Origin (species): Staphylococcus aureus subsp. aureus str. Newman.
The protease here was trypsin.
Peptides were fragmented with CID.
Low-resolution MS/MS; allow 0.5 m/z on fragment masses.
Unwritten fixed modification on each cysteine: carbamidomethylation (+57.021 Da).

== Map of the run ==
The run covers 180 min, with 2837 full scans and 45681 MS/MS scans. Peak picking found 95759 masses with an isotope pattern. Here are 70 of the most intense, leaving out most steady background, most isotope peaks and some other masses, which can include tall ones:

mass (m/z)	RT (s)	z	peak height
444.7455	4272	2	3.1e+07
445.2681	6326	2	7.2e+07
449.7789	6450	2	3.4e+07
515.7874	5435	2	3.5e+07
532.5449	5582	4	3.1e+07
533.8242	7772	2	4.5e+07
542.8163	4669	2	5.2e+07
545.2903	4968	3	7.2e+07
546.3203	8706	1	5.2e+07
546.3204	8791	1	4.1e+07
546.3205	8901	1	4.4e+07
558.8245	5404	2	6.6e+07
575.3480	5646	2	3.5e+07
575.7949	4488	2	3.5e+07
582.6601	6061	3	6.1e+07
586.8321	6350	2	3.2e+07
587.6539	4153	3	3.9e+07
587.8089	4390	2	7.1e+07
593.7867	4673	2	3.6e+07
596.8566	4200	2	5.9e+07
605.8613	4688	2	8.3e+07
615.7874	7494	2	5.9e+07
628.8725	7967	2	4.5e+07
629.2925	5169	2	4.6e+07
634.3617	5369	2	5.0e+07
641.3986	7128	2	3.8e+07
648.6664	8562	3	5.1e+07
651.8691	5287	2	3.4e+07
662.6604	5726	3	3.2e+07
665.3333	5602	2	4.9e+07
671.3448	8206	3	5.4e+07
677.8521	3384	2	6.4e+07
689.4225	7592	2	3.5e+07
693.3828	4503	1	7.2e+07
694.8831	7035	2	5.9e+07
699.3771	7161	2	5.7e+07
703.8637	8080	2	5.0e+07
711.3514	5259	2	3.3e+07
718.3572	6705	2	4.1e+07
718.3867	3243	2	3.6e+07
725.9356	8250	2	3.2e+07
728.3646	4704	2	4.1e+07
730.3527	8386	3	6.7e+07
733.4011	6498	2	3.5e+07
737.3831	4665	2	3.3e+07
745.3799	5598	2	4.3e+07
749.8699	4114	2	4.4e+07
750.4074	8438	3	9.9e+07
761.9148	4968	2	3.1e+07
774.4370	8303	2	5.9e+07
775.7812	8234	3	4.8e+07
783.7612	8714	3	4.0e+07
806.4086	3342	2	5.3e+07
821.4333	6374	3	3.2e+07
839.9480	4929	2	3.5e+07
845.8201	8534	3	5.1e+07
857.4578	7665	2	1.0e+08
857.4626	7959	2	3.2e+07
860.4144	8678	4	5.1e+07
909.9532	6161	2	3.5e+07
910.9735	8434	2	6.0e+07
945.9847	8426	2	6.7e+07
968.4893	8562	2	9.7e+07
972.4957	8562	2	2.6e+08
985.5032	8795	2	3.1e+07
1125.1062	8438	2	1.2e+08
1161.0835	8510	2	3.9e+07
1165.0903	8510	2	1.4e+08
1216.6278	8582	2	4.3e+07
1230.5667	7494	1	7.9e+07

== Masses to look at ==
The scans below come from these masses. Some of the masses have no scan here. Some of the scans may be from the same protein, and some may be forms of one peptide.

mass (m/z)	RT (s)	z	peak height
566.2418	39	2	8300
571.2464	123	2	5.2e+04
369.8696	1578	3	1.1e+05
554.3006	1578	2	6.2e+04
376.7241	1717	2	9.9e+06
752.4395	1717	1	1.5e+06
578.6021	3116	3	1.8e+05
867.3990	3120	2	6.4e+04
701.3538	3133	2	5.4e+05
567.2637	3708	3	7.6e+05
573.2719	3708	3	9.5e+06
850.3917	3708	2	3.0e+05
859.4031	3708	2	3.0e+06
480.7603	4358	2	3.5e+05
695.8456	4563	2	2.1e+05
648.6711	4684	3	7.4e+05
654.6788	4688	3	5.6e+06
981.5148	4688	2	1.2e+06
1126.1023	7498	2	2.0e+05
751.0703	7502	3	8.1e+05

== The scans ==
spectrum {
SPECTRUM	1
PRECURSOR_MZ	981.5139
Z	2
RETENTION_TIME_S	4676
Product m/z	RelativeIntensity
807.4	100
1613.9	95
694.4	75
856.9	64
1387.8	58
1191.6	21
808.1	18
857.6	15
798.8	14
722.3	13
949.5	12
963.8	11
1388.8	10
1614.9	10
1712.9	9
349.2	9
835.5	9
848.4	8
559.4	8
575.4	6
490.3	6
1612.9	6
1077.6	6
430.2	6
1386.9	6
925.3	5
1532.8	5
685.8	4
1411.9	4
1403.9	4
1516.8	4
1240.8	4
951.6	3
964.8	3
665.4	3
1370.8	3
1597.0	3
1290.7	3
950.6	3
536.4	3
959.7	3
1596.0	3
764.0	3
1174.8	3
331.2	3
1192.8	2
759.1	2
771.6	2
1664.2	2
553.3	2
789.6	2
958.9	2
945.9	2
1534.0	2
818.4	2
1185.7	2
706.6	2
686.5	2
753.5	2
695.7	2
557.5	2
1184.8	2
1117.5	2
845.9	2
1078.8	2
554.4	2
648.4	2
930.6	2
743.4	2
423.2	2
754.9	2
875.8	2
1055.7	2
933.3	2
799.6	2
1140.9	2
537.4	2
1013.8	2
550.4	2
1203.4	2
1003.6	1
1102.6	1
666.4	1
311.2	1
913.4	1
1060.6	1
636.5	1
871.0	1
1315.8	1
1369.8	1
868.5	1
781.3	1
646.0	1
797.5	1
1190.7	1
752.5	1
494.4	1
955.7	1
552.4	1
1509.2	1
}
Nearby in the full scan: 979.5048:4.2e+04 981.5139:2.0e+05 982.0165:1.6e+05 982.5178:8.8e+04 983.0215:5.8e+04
Possible identities:
1. LK[+8.0142]VPEPVNQNIYEMNR[+10.0083]	firm
From: Glutamine synthetase (glnA, P0A040)
Annotated peaks: 430.2 is y3 | 559.4 is y4 | 722.3 is y5 | 835.5 is y6 | 949.5 is y7 | 1077.6 is y8 | 1191.6 is y9 | 1290.7 is y10 | 1387.8 is y11 | 694.4 is y11^2+ | 1516.8 is y12 | 759.1 is y12^2+ | 1613.9 is y13 | 807.4 is y13^2+ | 1712.9 is y14 | 856.9 is y14^2+ | 925.3 is y15^2+ | 349.2 is b3 | 575.4 is b5 | 771.6 is b7 | 1240.8 is b11 | 1403.9 is b12 | 1532.8 is b13 | 1370.8 is y11-NH3 | 331.2 is b3-H2O | 1386.9 is b12-NH3 | 950.6 is y7 iso1 | 1078.8 is y8 iso1 | 1192.8 is y9 iso1 | 1388.8 is y11 iso1 | 1534.0 is b13 iso1 | 1614.9 is y13 iso1

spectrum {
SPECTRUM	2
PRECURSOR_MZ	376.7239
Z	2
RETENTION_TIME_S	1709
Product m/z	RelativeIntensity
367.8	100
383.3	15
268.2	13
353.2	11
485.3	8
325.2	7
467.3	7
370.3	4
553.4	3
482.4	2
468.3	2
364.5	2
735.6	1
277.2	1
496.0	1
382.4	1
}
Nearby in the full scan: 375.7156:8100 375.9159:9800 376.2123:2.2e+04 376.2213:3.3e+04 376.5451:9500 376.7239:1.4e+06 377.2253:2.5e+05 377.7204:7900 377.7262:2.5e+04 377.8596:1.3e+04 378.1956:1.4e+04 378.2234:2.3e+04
Possible identities:
1. QAAVDLK[+8.0142]	firm
From: Alkaline shock protein 23 (asp23, P0A0P8)
Annotated peaks: 268.2 is y2 | 383.3 is y3 | 482.4 is y4 | 553.4 is y5 | 370.3 is b4 | 485.3 is b5 | 353.2 is b4-NH3 | 467.3 is b5-H2O | 367.8 is precursor-H2O^2+

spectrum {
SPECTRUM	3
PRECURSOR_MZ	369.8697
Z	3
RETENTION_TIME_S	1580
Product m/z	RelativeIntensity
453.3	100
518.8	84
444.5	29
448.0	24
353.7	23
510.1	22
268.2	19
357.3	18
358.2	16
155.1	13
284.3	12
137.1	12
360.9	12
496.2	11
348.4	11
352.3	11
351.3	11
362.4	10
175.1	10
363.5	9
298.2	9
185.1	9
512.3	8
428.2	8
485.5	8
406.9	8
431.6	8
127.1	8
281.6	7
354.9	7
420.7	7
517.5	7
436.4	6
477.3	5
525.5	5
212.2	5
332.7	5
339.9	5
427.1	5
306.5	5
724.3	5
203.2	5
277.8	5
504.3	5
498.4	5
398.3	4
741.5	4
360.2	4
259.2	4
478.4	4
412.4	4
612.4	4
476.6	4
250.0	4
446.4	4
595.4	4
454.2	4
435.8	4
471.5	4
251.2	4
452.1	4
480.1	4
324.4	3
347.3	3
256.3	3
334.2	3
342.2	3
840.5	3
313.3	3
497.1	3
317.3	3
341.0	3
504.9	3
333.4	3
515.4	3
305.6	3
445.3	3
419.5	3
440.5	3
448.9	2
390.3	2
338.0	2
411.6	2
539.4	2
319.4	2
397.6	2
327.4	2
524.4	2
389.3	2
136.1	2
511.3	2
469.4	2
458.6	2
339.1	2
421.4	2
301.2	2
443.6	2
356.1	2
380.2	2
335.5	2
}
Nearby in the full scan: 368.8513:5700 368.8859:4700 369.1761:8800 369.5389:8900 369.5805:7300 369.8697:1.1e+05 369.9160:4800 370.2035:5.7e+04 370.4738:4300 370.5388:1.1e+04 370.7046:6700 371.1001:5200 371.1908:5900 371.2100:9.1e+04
Possible identities:
1. AMR[+10.0083]ENEVIK[+8.0142]	firm
From: Glutamine synthetase (glnA, P0A040)
Annotated peaks: 155.1 is y1 | 268.2 is y2 | 496.2 is y4 | 453.3 is y7^2+ | 518.8 is y8^2+ | 203.2 is b2 | 612.4 is b5 | 741.5 is b6 | 840.5 is b7 | 137.1 is y1-H2O | 351.3 is b3-H2O | 352.3 is b3-NH3 | 362.4 is b6-H2O^2+ | 175.1 is a2 | 185.1 is b2-H2O or b3^2+ | 497.1 is y4 iso1

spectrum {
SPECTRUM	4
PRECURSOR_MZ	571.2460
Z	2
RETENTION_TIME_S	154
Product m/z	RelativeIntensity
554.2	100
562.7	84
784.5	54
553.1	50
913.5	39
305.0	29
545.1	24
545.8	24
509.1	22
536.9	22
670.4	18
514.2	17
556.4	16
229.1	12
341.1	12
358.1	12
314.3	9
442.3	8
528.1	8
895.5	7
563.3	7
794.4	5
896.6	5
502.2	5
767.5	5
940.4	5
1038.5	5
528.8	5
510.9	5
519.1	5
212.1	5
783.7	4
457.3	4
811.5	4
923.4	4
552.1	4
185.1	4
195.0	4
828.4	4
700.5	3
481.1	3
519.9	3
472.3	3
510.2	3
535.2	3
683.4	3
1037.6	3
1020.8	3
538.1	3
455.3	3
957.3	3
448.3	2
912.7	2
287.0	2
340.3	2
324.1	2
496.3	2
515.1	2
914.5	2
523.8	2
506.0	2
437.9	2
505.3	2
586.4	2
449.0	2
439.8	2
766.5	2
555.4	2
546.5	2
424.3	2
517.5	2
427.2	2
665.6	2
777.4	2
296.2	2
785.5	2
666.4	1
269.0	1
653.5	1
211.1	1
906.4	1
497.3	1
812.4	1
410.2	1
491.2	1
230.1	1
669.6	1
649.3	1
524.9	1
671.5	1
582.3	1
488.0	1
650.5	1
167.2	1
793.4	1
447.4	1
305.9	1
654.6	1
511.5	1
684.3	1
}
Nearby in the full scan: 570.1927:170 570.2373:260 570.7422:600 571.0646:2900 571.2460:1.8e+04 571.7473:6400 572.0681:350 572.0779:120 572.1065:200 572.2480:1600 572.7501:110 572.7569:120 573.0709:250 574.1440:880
Possible identities:
1. NNENNNQER[+10.0083]	firm
From: Alkaline shock protein 23 (asp23, P0A0P8)
Annotated peaks: 185.1 is y1 | 314.3 is y2 | 442.3 is y3 | 556.4 is y4 | 670.4 is y5 | 784.5 is y6 | 913.5 is y7 | 457.3 is y7^2+ | 514.2 is y8^2+ | 229.1 is b2 | 358.1 is b3 | 472.3 is b4 | 828.4 is b7 | 767.5 is y6-NH3 | 895.5 is y7-H2O | 212.1 is b2-NH3 | 340.3 is b3-H2O | 341.1 is b3-NH3 | 455.3 is b4-NH3 | 683.4 is b6-NH3 | 940.4 is b8-NH3 | 562.7 is precursor-H2O^2+ | 671.5 is y5 iso1 | 684.3 is b6-NH3 iso1 | 785.5 is y6 iso1 | 914.5 is y7 iso1

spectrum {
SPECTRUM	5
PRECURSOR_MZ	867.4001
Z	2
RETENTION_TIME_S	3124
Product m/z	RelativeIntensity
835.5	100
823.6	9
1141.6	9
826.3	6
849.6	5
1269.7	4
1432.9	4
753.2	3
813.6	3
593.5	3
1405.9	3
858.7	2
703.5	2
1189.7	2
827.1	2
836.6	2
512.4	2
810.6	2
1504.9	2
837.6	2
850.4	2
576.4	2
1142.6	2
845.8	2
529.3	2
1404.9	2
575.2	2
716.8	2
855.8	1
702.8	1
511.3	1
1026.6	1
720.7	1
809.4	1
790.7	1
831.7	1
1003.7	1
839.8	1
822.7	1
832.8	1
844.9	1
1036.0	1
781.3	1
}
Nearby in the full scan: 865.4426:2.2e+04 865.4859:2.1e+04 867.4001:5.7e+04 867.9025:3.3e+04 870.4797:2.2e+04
Possible identities:
1. TQVSEWER[+10.0083]DQYM[+15.9949]K[+8.0142]	firm
From: Glutamine synthetase (glnA, P0A040)
Annotated peaks: 593.5 is y4 | 1189.7 is y8 | 1405.9 is y10 | 753.2 is y11^2+ | 1141.6 is b9 | 1269.7 is b10 | 1432.9 is b11 | 858.7 is precursor-H2O^2+ | 1142.6 is b9 iso1

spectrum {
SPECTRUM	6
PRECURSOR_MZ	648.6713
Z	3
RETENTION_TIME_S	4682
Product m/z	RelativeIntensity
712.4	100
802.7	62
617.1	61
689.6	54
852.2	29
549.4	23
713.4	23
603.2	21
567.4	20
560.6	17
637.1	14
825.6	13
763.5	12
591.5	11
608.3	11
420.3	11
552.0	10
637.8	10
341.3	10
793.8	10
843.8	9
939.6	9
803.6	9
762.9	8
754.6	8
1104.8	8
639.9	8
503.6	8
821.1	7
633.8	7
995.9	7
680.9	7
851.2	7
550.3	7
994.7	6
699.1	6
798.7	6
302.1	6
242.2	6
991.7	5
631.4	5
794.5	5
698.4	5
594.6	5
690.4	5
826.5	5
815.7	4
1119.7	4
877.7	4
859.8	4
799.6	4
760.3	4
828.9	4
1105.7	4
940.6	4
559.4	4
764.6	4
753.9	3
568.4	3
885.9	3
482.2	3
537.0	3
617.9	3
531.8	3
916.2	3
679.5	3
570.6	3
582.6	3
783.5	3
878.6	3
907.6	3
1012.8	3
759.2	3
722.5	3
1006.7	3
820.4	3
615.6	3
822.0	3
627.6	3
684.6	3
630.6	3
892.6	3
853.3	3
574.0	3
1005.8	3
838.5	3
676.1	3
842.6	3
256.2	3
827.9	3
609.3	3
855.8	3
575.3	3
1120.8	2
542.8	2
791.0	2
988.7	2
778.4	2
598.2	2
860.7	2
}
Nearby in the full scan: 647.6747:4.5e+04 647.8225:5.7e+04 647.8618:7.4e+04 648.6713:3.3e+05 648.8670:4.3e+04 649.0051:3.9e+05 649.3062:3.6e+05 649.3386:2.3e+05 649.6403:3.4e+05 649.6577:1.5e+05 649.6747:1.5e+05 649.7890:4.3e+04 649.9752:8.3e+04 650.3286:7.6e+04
Possible identities:
1. LKVPEPVNQNIYEMNR	firm
From: Glutamine synthetase (glnA, P0A040)
Annotated peaks: 420.3 is y3 | 549.4 is y4 | 712.4 is y5 | 825.6 is y6 | 939.6 is y7 | 591.5 is y9^2+ | 689.6 is y11^2+ | 802.7 is y13^2+ | 852.2 is y14^2+ | 242.2 is b2 | 341.3 is b3 | 567.4 is b5 | 763.5 is b7 | 1119.7 is b10 | 560.6 is b10^2+ | 617.1 is b11^2+ | 762.9 is b13^2+ | 550.3 is y4 iso1 | 568.4 is b5 iso1 | 713.4 is y5 iso1 | 764.6 is b7 iso1 | 826.5 is y6 iso1 | 940.6 is y7 iso1 | 1120.8 is b10 iso1

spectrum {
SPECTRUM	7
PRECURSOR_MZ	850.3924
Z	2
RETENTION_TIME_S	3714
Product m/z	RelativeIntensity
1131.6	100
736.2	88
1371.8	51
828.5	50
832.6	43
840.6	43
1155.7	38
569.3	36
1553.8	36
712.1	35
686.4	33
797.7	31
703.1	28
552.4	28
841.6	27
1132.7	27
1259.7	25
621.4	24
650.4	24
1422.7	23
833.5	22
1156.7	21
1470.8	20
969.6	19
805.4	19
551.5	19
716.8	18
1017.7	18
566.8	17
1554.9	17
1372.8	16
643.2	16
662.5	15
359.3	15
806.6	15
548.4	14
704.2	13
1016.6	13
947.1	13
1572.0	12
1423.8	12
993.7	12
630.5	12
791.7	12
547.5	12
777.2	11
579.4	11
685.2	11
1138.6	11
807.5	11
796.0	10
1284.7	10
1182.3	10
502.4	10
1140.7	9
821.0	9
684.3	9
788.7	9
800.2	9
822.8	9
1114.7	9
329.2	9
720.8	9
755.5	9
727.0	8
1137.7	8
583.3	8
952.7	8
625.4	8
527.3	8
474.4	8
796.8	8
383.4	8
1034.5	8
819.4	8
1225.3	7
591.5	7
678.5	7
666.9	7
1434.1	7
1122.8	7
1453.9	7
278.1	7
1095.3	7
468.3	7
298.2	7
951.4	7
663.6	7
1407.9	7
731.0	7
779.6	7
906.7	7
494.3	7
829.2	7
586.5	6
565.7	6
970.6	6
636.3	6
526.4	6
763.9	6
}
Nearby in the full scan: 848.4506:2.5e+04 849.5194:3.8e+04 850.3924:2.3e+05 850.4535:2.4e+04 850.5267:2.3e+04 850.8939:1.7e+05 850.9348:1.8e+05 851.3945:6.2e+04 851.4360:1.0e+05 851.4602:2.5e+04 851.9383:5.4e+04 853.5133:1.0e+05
Against scan 5, this peptide measures about 34.02 Da lighter. Shifted by that mass, divided by the ion's charge: scan 5's y8 to 1155.7, y10 to 1371.8, y11^2+ to 736.2.
Possible identities:
1. TQVSEWERDQYMK	firm
From: Glutamine synthetase (glnA, P0A040)
Annotated peaks: 569.3 is y4 | 684.3 is y5 | 840.6 is y6 | 969.6 is y7 | 1155.7 is y8 | 1284.7 is y9 | 643.2 is y9^2+ | 1371.8 is y10 | 686.4 is y10^2+ | 1470.8 is y11 | 736.2 is y11^2+ | 800.2 is y12^2+ | 1016.6 is b8 | 1131.6 is b9 | 1259.7 is b10 | 630.5 is b10^2+ | 1422.7 is b11 | 712.1 is b11^2+ | 1553.8 is b12 | 551.5 is y4-H2O | 552.4 is y4-NH3 | 1137.7 is y8-H2O | 1138.6 is y8-NH3 | 1453.9 is y11-NH3 | 527.3 is b5-H2O | 1114.7 is b9-NH3 | 970.6 is y7 iso1 | 1132.7 is b9 iso1 | 1156.7 is y8 iso1 | 1372.8 is y10 iso1 | 1423.8 is b11 iso1 | 1554.9 is b12 iso1

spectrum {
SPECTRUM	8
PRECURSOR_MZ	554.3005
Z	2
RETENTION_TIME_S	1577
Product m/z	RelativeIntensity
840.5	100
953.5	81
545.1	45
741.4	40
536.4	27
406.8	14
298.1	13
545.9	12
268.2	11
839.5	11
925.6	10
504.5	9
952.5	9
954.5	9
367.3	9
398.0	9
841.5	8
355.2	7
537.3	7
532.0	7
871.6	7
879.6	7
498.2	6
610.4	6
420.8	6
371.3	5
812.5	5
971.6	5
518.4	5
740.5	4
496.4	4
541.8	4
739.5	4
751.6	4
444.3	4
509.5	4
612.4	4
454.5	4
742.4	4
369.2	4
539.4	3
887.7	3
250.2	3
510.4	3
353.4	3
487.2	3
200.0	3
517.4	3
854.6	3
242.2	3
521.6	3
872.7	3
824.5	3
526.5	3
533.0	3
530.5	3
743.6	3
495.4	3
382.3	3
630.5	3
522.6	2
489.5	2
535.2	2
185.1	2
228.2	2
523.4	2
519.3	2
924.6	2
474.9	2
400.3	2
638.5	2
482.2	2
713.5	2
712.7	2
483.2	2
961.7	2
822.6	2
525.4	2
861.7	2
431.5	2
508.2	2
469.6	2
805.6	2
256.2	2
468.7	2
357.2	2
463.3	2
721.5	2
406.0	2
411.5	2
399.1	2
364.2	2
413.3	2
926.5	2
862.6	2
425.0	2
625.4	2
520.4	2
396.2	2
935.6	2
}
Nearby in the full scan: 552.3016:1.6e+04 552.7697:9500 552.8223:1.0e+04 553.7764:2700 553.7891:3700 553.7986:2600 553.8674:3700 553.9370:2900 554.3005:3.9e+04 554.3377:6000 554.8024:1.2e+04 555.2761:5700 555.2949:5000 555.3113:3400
The same neutral mass as scan 3, in a different charge state and at about the same time. Recurring here: that scan's b5, b6, b7, y2 and y4.
Possible identities:
1. AMR[+10.0083]ENEVIK[+8.0142]	firm
From: Glutamine synthetase (glnA, P0A040)
Annotated peaks: 268.2 is y2 | 367.3 is y3 | 496.4 is y4 | 610.4 is y5 | 739.5 is y6 | 369.2 is b3 | 498.2 is b4 | 612.4 is b5 | 741.4 is b6 | 840.5 is b7 | 953.5 is b8 | 250.2 is y2-H2O | 185.1 is b2-H2O | 925.6 is a8 | 545.1 is precursor-H2O^2+ | 742.4 is b6 iso1 | 841.5 is b7 iso1 | 954.5 is b8 iso1

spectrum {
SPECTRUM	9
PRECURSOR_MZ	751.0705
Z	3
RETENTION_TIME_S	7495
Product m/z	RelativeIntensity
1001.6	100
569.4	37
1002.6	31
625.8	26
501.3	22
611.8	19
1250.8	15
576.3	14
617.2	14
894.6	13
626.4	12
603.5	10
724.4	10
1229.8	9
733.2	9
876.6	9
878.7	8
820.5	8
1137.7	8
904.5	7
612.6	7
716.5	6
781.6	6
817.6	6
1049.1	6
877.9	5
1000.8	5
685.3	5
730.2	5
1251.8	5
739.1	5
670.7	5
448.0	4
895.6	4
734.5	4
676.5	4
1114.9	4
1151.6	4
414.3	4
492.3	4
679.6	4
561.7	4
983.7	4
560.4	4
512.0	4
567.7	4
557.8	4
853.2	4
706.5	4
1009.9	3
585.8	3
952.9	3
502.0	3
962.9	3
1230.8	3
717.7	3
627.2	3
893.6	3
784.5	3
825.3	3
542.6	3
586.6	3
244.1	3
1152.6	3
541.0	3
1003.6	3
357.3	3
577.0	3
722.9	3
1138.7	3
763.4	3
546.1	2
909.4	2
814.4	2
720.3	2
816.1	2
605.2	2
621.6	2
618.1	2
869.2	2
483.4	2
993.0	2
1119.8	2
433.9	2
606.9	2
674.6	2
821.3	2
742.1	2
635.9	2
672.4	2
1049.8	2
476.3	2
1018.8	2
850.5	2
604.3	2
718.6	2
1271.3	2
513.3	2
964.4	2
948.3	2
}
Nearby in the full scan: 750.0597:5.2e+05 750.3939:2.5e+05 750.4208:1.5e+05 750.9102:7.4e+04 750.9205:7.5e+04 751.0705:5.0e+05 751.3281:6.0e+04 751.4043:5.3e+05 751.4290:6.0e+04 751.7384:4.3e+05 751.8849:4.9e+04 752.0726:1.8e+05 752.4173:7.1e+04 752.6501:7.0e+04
Possible identities:
1. EER[+10.0083]EAVGIQDLPSTLYTALK[+8.0142]	firm
From: Glutamine synthetase (glnA, P0A040)
Annotated peaks: 603.5 is y5 | 716.5 is y6 | 817.6 is y7 | 1001.6 is y9 | 501.3 is y9^2+ | 1114.9 is y10 | 1229.8 is y11 | 679.6 is y12^2+ | 724.4 is b6 | 894.6 is b8 | 1137.7 is b10 | 569.4 is b10^2+ | 1250.8 is b11 | 625.8 is b11^2+ | 876.6 is b8-H2O | 617.2 is b11-H2O^2+ | 604.3 is y5 iso1 | 895.6 is b8 iso1 | 1002.6 is y9 iso1 | 1138.7 is b10 iso1 | 1230.8 is y11 iso1 | 1251.8 is b11 iso1

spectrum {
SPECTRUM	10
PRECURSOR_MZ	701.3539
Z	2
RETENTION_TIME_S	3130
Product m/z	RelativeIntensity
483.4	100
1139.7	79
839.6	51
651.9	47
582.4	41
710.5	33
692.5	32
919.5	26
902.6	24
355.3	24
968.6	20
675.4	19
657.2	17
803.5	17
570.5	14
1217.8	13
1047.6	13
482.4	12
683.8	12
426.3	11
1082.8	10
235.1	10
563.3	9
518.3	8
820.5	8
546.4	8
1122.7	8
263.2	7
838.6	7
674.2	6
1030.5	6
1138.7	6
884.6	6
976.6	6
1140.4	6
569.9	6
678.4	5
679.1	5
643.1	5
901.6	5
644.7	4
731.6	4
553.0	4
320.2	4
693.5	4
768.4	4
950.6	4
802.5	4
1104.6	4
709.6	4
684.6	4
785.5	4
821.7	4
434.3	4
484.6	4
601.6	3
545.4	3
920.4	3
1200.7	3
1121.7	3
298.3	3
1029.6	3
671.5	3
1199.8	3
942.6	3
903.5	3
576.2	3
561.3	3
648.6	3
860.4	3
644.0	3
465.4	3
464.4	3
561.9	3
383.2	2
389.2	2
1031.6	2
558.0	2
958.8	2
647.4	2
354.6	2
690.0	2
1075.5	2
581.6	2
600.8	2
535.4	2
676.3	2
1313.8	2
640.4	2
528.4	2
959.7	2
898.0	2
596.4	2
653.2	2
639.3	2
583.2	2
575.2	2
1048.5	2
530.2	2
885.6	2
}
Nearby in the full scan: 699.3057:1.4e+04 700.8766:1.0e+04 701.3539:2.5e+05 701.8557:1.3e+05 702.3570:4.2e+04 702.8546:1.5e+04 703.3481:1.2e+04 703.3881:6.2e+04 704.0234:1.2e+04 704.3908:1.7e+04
Possible identities:
1. VYGNEEQVGAGIR[+10.0083]	firm
From: Oxidoreductase (NWMN_1678, A0A0H3KH77)
Annotated peaks: 298.3 is y2 | 355.3 is y3 | 426.3 is y4 | 483.4 is y5 | 582.4 is y6 | 710.5 is y7 | 839.6 is y8 | 968.6 is y9 | 1082.8 is y10 | 1139.7 is y11 | 570.5 is y11^2+ | 651.9 is y12^2+ | 263.2 is b2 | 320.2 is b3 | 434.3 is b4 | 563.3 is b5 | 820.5 is b7 | 919.5 is b8 | 976.6 is b9 | 1047.6 is b10 | 1104.6 is b11 | 1217.8 is b12 | 465.4 is y5-H2O | 950.6 is y9-H2O | 1121.7 is y11-H2O | 1122.7 is y11-NH3 | 545.4 is b5-H2O | 546.4 is b5-NH3 | 675.4 is b6-NH3 | 802.5 is b7-H2O | 803.5 is b7-NH3 | 902.6 is b8-NH3 | 1029.6 is b10-H2O | 1030.5 is b10-NH3 | 1200.7 is b12-NH3 | 535.4 is a5 | 692.5 is precursor-H2O^2+ | 676.3 is b6-NH3 iso1 | 903.5 is b8-NH3 iso1 | 920.4 is b8 iso1 | 1031.6 is b10-NH3 iso1 | 1048.5 is b10 iso1

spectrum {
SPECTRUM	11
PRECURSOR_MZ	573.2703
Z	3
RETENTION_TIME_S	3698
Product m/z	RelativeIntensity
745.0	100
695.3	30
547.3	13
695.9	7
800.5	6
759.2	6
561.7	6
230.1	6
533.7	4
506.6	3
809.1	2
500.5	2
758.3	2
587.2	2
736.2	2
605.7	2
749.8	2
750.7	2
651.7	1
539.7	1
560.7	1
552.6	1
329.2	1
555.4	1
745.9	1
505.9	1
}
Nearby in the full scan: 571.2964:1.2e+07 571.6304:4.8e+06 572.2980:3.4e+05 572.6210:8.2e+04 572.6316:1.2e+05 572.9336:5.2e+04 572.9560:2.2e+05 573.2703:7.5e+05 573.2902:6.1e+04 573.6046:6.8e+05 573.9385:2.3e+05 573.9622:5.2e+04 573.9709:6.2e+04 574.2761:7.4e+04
Compared with scan 7, this peptide measures about 18.02 Da heavier. Moved by the same mass, divided by the ion's charge: that scan's y10^2+ to 695.3, y11^2+ to 745.0, y12^2+ to 809.1.
Possible identities:
1. TQVSEWER[+10.0083]DQYMK[+8.0142]	good
From: Glutamine synthetase (glnA, P0A040)
Annotated peaks: 587.2 is y8^2+ | 695.3 is y10^2+ | 745.0 is y11^2+ | 809.1 is y12^2+ | 230.1 is b2

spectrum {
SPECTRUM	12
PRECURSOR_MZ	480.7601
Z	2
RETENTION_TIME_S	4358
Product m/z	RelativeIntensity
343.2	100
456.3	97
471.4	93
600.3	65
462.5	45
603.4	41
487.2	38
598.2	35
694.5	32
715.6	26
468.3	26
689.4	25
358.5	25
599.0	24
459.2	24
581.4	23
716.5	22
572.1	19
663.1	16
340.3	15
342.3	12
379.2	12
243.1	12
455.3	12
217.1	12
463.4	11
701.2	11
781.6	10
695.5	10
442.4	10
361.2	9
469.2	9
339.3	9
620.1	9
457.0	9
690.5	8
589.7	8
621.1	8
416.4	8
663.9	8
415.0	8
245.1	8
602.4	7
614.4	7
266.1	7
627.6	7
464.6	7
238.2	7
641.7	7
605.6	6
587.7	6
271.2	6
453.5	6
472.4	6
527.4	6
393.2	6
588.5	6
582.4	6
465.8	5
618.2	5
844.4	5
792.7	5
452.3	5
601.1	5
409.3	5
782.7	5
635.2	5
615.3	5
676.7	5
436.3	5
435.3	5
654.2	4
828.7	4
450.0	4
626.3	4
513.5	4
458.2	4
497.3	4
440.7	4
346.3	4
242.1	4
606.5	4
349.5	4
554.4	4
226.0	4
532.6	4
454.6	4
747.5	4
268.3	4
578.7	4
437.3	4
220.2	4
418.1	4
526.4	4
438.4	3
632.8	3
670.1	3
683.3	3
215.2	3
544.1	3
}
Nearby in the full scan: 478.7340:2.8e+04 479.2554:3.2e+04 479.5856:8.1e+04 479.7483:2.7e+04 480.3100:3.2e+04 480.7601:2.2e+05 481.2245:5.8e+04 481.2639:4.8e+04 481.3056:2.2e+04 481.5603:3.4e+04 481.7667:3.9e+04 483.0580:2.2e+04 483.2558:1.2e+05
Possible identities:
1. EDLFITSK[+8.0142]	firm
From: Oxidoreductase (NWMN_1678, A0A0H3KH77)
Annotated peaks: 343.2 is y3 | 456.3 is y4 | 603.4 is y5 | 716.5 is y6 | 416.4 is y7^2+ | 245.1 is b2 | 340.3 is b3-H2O | 487.2 is b4-H2O | 600.3 is b5-H2O | 217.1 is a2 | 471.4 is precursor-H2O^2+

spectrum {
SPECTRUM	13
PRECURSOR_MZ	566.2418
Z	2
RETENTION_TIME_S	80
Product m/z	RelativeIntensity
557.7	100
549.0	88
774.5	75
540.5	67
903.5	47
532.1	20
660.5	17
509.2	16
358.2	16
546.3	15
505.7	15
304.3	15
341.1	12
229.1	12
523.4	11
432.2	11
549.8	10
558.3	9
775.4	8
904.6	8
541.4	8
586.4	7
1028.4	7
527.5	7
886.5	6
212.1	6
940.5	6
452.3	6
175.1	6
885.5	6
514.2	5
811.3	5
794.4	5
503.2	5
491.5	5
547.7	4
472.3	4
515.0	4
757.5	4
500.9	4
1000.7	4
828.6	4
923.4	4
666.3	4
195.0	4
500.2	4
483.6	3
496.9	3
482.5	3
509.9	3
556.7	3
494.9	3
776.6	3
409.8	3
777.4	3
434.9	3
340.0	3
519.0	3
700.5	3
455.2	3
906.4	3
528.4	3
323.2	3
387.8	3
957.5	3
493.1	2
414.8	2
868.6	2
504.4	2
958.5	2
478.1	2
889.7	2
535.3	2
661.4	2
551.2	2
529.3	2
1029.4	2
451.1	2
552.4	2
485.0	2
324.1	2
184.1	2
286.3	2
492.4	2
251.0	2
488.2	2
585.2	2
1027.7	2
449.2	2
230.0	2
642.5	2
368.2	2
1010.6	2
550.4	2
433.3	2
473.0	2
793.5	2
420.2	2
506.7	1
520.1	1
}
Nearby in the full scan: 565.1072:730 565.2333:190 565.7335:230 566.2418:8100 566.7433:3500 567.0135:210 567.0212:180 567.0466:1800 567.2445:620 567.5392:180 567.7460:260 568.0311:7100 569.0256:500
Relative to scan 4, this peptide measures about 10.01 Da lighter. Recurring here: that scan's b2, b3 and b4. Moved by the same mass: that scan's y1 to 175.1, y2 to 304.3, y3 to 432.2, y4 to 546.3, y5 to 660.5.
Possible identities:
1. NNENNNQER	firm
From: Alkaline shock protein 23 (asp23, P0A0P8)
Annotated peaks: 175.1 is y1 | 304.3 is y2 | 432.2 is y3 | 546.3 is y4 | 660.5 is y5 | 774.5 is y6 | 903.5 is y7 | 509.2 is y8^2+ | 229.1 is b2 | 358.2 is b3 | 472.3 is b4 | 586.4 is b5 | 700.5 is b6 | 957.5 is b8 | 885.5 is y7-H2O | 886.5 is y7-NH3 | 212.1 is b2-NH3 | 341.1 is b3-NH3 | 455.2 is b4-NH3 | 811.3 is b7-NH3 | 940.5 is b8-NH3 | 557.7 is precursor-H2O^2+ | 433.3 is y3 iso1 | 661.4 is y5 iso1 | 775.4 is y6 iso1 | 904.6 is y7 iso1

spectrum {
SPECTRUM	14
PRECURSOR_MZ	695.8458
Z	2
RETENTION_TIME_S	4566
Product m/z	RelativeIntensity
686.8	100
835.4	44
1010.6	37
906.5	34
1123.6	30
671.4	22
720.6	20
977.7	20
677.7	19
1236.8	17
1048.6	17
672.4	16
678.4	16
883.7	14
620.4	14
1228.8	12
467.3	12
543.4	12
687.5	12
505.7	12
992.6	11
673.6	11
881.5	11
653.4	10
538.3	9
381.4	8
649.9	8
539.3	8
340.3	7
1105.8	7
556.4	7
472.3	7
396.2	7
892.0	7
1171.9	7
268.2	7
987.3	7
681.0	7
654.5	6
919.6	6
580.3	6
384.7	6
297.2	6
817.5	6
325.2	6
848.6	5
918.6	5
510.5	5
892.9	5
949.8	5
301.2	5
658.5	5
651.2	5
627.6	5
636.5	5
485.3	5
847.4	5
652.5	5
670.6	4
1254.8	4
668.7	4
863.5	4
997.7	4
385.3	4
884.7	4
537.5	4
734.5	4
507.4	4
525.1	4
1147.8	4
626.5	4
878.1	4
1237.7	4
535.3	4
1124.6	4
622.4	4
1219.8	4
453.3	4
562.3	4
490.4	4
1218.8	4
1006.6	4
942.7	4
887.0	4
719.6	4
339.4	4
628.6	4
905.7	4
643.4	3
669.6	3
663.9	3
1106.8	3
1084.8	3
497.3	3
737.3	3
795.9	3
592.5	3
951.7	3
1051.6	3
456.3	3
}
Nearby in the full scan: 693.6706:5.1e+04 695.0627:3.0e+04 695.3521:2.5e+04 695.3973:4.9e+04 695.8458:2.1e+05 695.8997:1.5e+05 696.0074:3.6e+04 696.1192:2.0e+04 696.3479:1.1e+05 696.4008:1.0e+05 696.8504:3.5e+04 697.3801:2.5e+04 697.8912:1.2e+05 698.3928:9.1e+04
Possible identities:
1. ENVAAAYEASLSR[+10.0083]	firm
From: Oxidoreductase (NWMN_1678, A0A0H3KH77)
Annotated peaks: 385.3 is y3 | 472.3 is y4 | 543.4 is y5 | 672.4 is y6 | 835.4 is y7 | 906.5 is y8 | 977.7 is y9 | 1048.6 is y10 | 485.3 is b5 | 556.4 is b6 | 848.6 is b8 | 919.6 is b9 | 1006.6 is b10 | 817.5 is y7-H2O | 325.2 is b3-H2O | 396.2 is b4-H2O | 467.3 is b5-H2O | 538.3 is b6-H2O | 686.8 is precursor-H2O^2+

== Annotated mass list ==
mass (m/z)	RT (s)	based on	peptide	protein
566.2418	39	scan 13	NNENNNQER	asp23
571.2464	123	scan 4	NNENNNQER[+10.0083]	asp23
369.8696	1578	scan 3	AMR[+10.0083]ENEVIK[+8.0142]	glnA
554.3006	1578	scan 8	AMR[+10.0083]ENEVIK[+8.0142]	glnA
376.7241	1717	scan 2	QAAVDLK[+8.0142]	asp23
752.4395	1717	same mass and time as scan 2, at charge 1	QAAVDLK[+8.0142]	asp23
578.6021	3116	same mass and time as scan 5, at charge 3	TQVSEWER[+10.0083]DQYM[+15.9949]K[+8.0142]	glnA
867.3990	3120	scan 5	TQVSEWER[+10.0083]DQYM[+15.9949]K[+8.0142]	glnA
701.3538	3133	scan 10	VYGNEEQVGAGIR[+10.0083]	Oxidoreductase (A0A0H3KH77)
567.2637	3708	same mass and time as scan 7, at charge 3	TQVSEWERDQYMK	glnA
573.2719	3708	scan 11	TQVSEWER[+10.0083]DQYMK[+8.0142]	glnA
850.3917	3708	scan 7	TQVSEWERDQYMK	glnA
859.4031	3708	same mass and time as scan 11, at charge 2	TQVSEWER[+10.0083]DQYMK[+8.0142]	glnA
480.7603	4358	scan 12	EDLFITSK[+8.0142]	Oxidoreductase (A0A0H3KH77)
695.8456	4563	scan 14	ENVAAAYEASLSR[+10.0083]	Oxidoreductase (A0A0H3KH77)
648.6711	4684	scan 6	LKVPEPVNQNIYEMNR	glnA
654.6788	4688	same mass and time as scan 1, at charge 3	LK[+8.0142]VPEPVNQNIYEMNR[+10.0083]	glnA
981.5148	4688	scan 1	LK[+8.0142]VPEPVNQNIYEMNR[+10.0083]	glnA
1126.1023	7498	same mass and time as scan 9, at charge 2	EER[+10.0083]EAVGIQDLPSTLYTALK[+8.0142]	glnA
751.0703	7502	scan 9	EER[+10.0083]EAVGIQDLPSTLYTALK[+8.0142]	glnA

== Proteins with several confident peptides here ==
- Scans 1, 3, 5, 6, 7, 8, 9 and 11: 4 peptides of Glutamine synthetase (glnA, P0A040). These scans cover residues 364-408 and 432-444 of its 446 residues.
- Scans 2, 4 and 13: 2 peptides of Alkaline shock protein 23 (asp23, P0A0P8). These scans cover residues 96-102 and 157-165 of its 169 residues.
- Scans 10, 12 and 14: 3 peptides of Oxidoreductase (NWMN_1678, A0A0H3KH77). These scans cover residues 48-60, 71-78 and 87-99 of its 277 residues.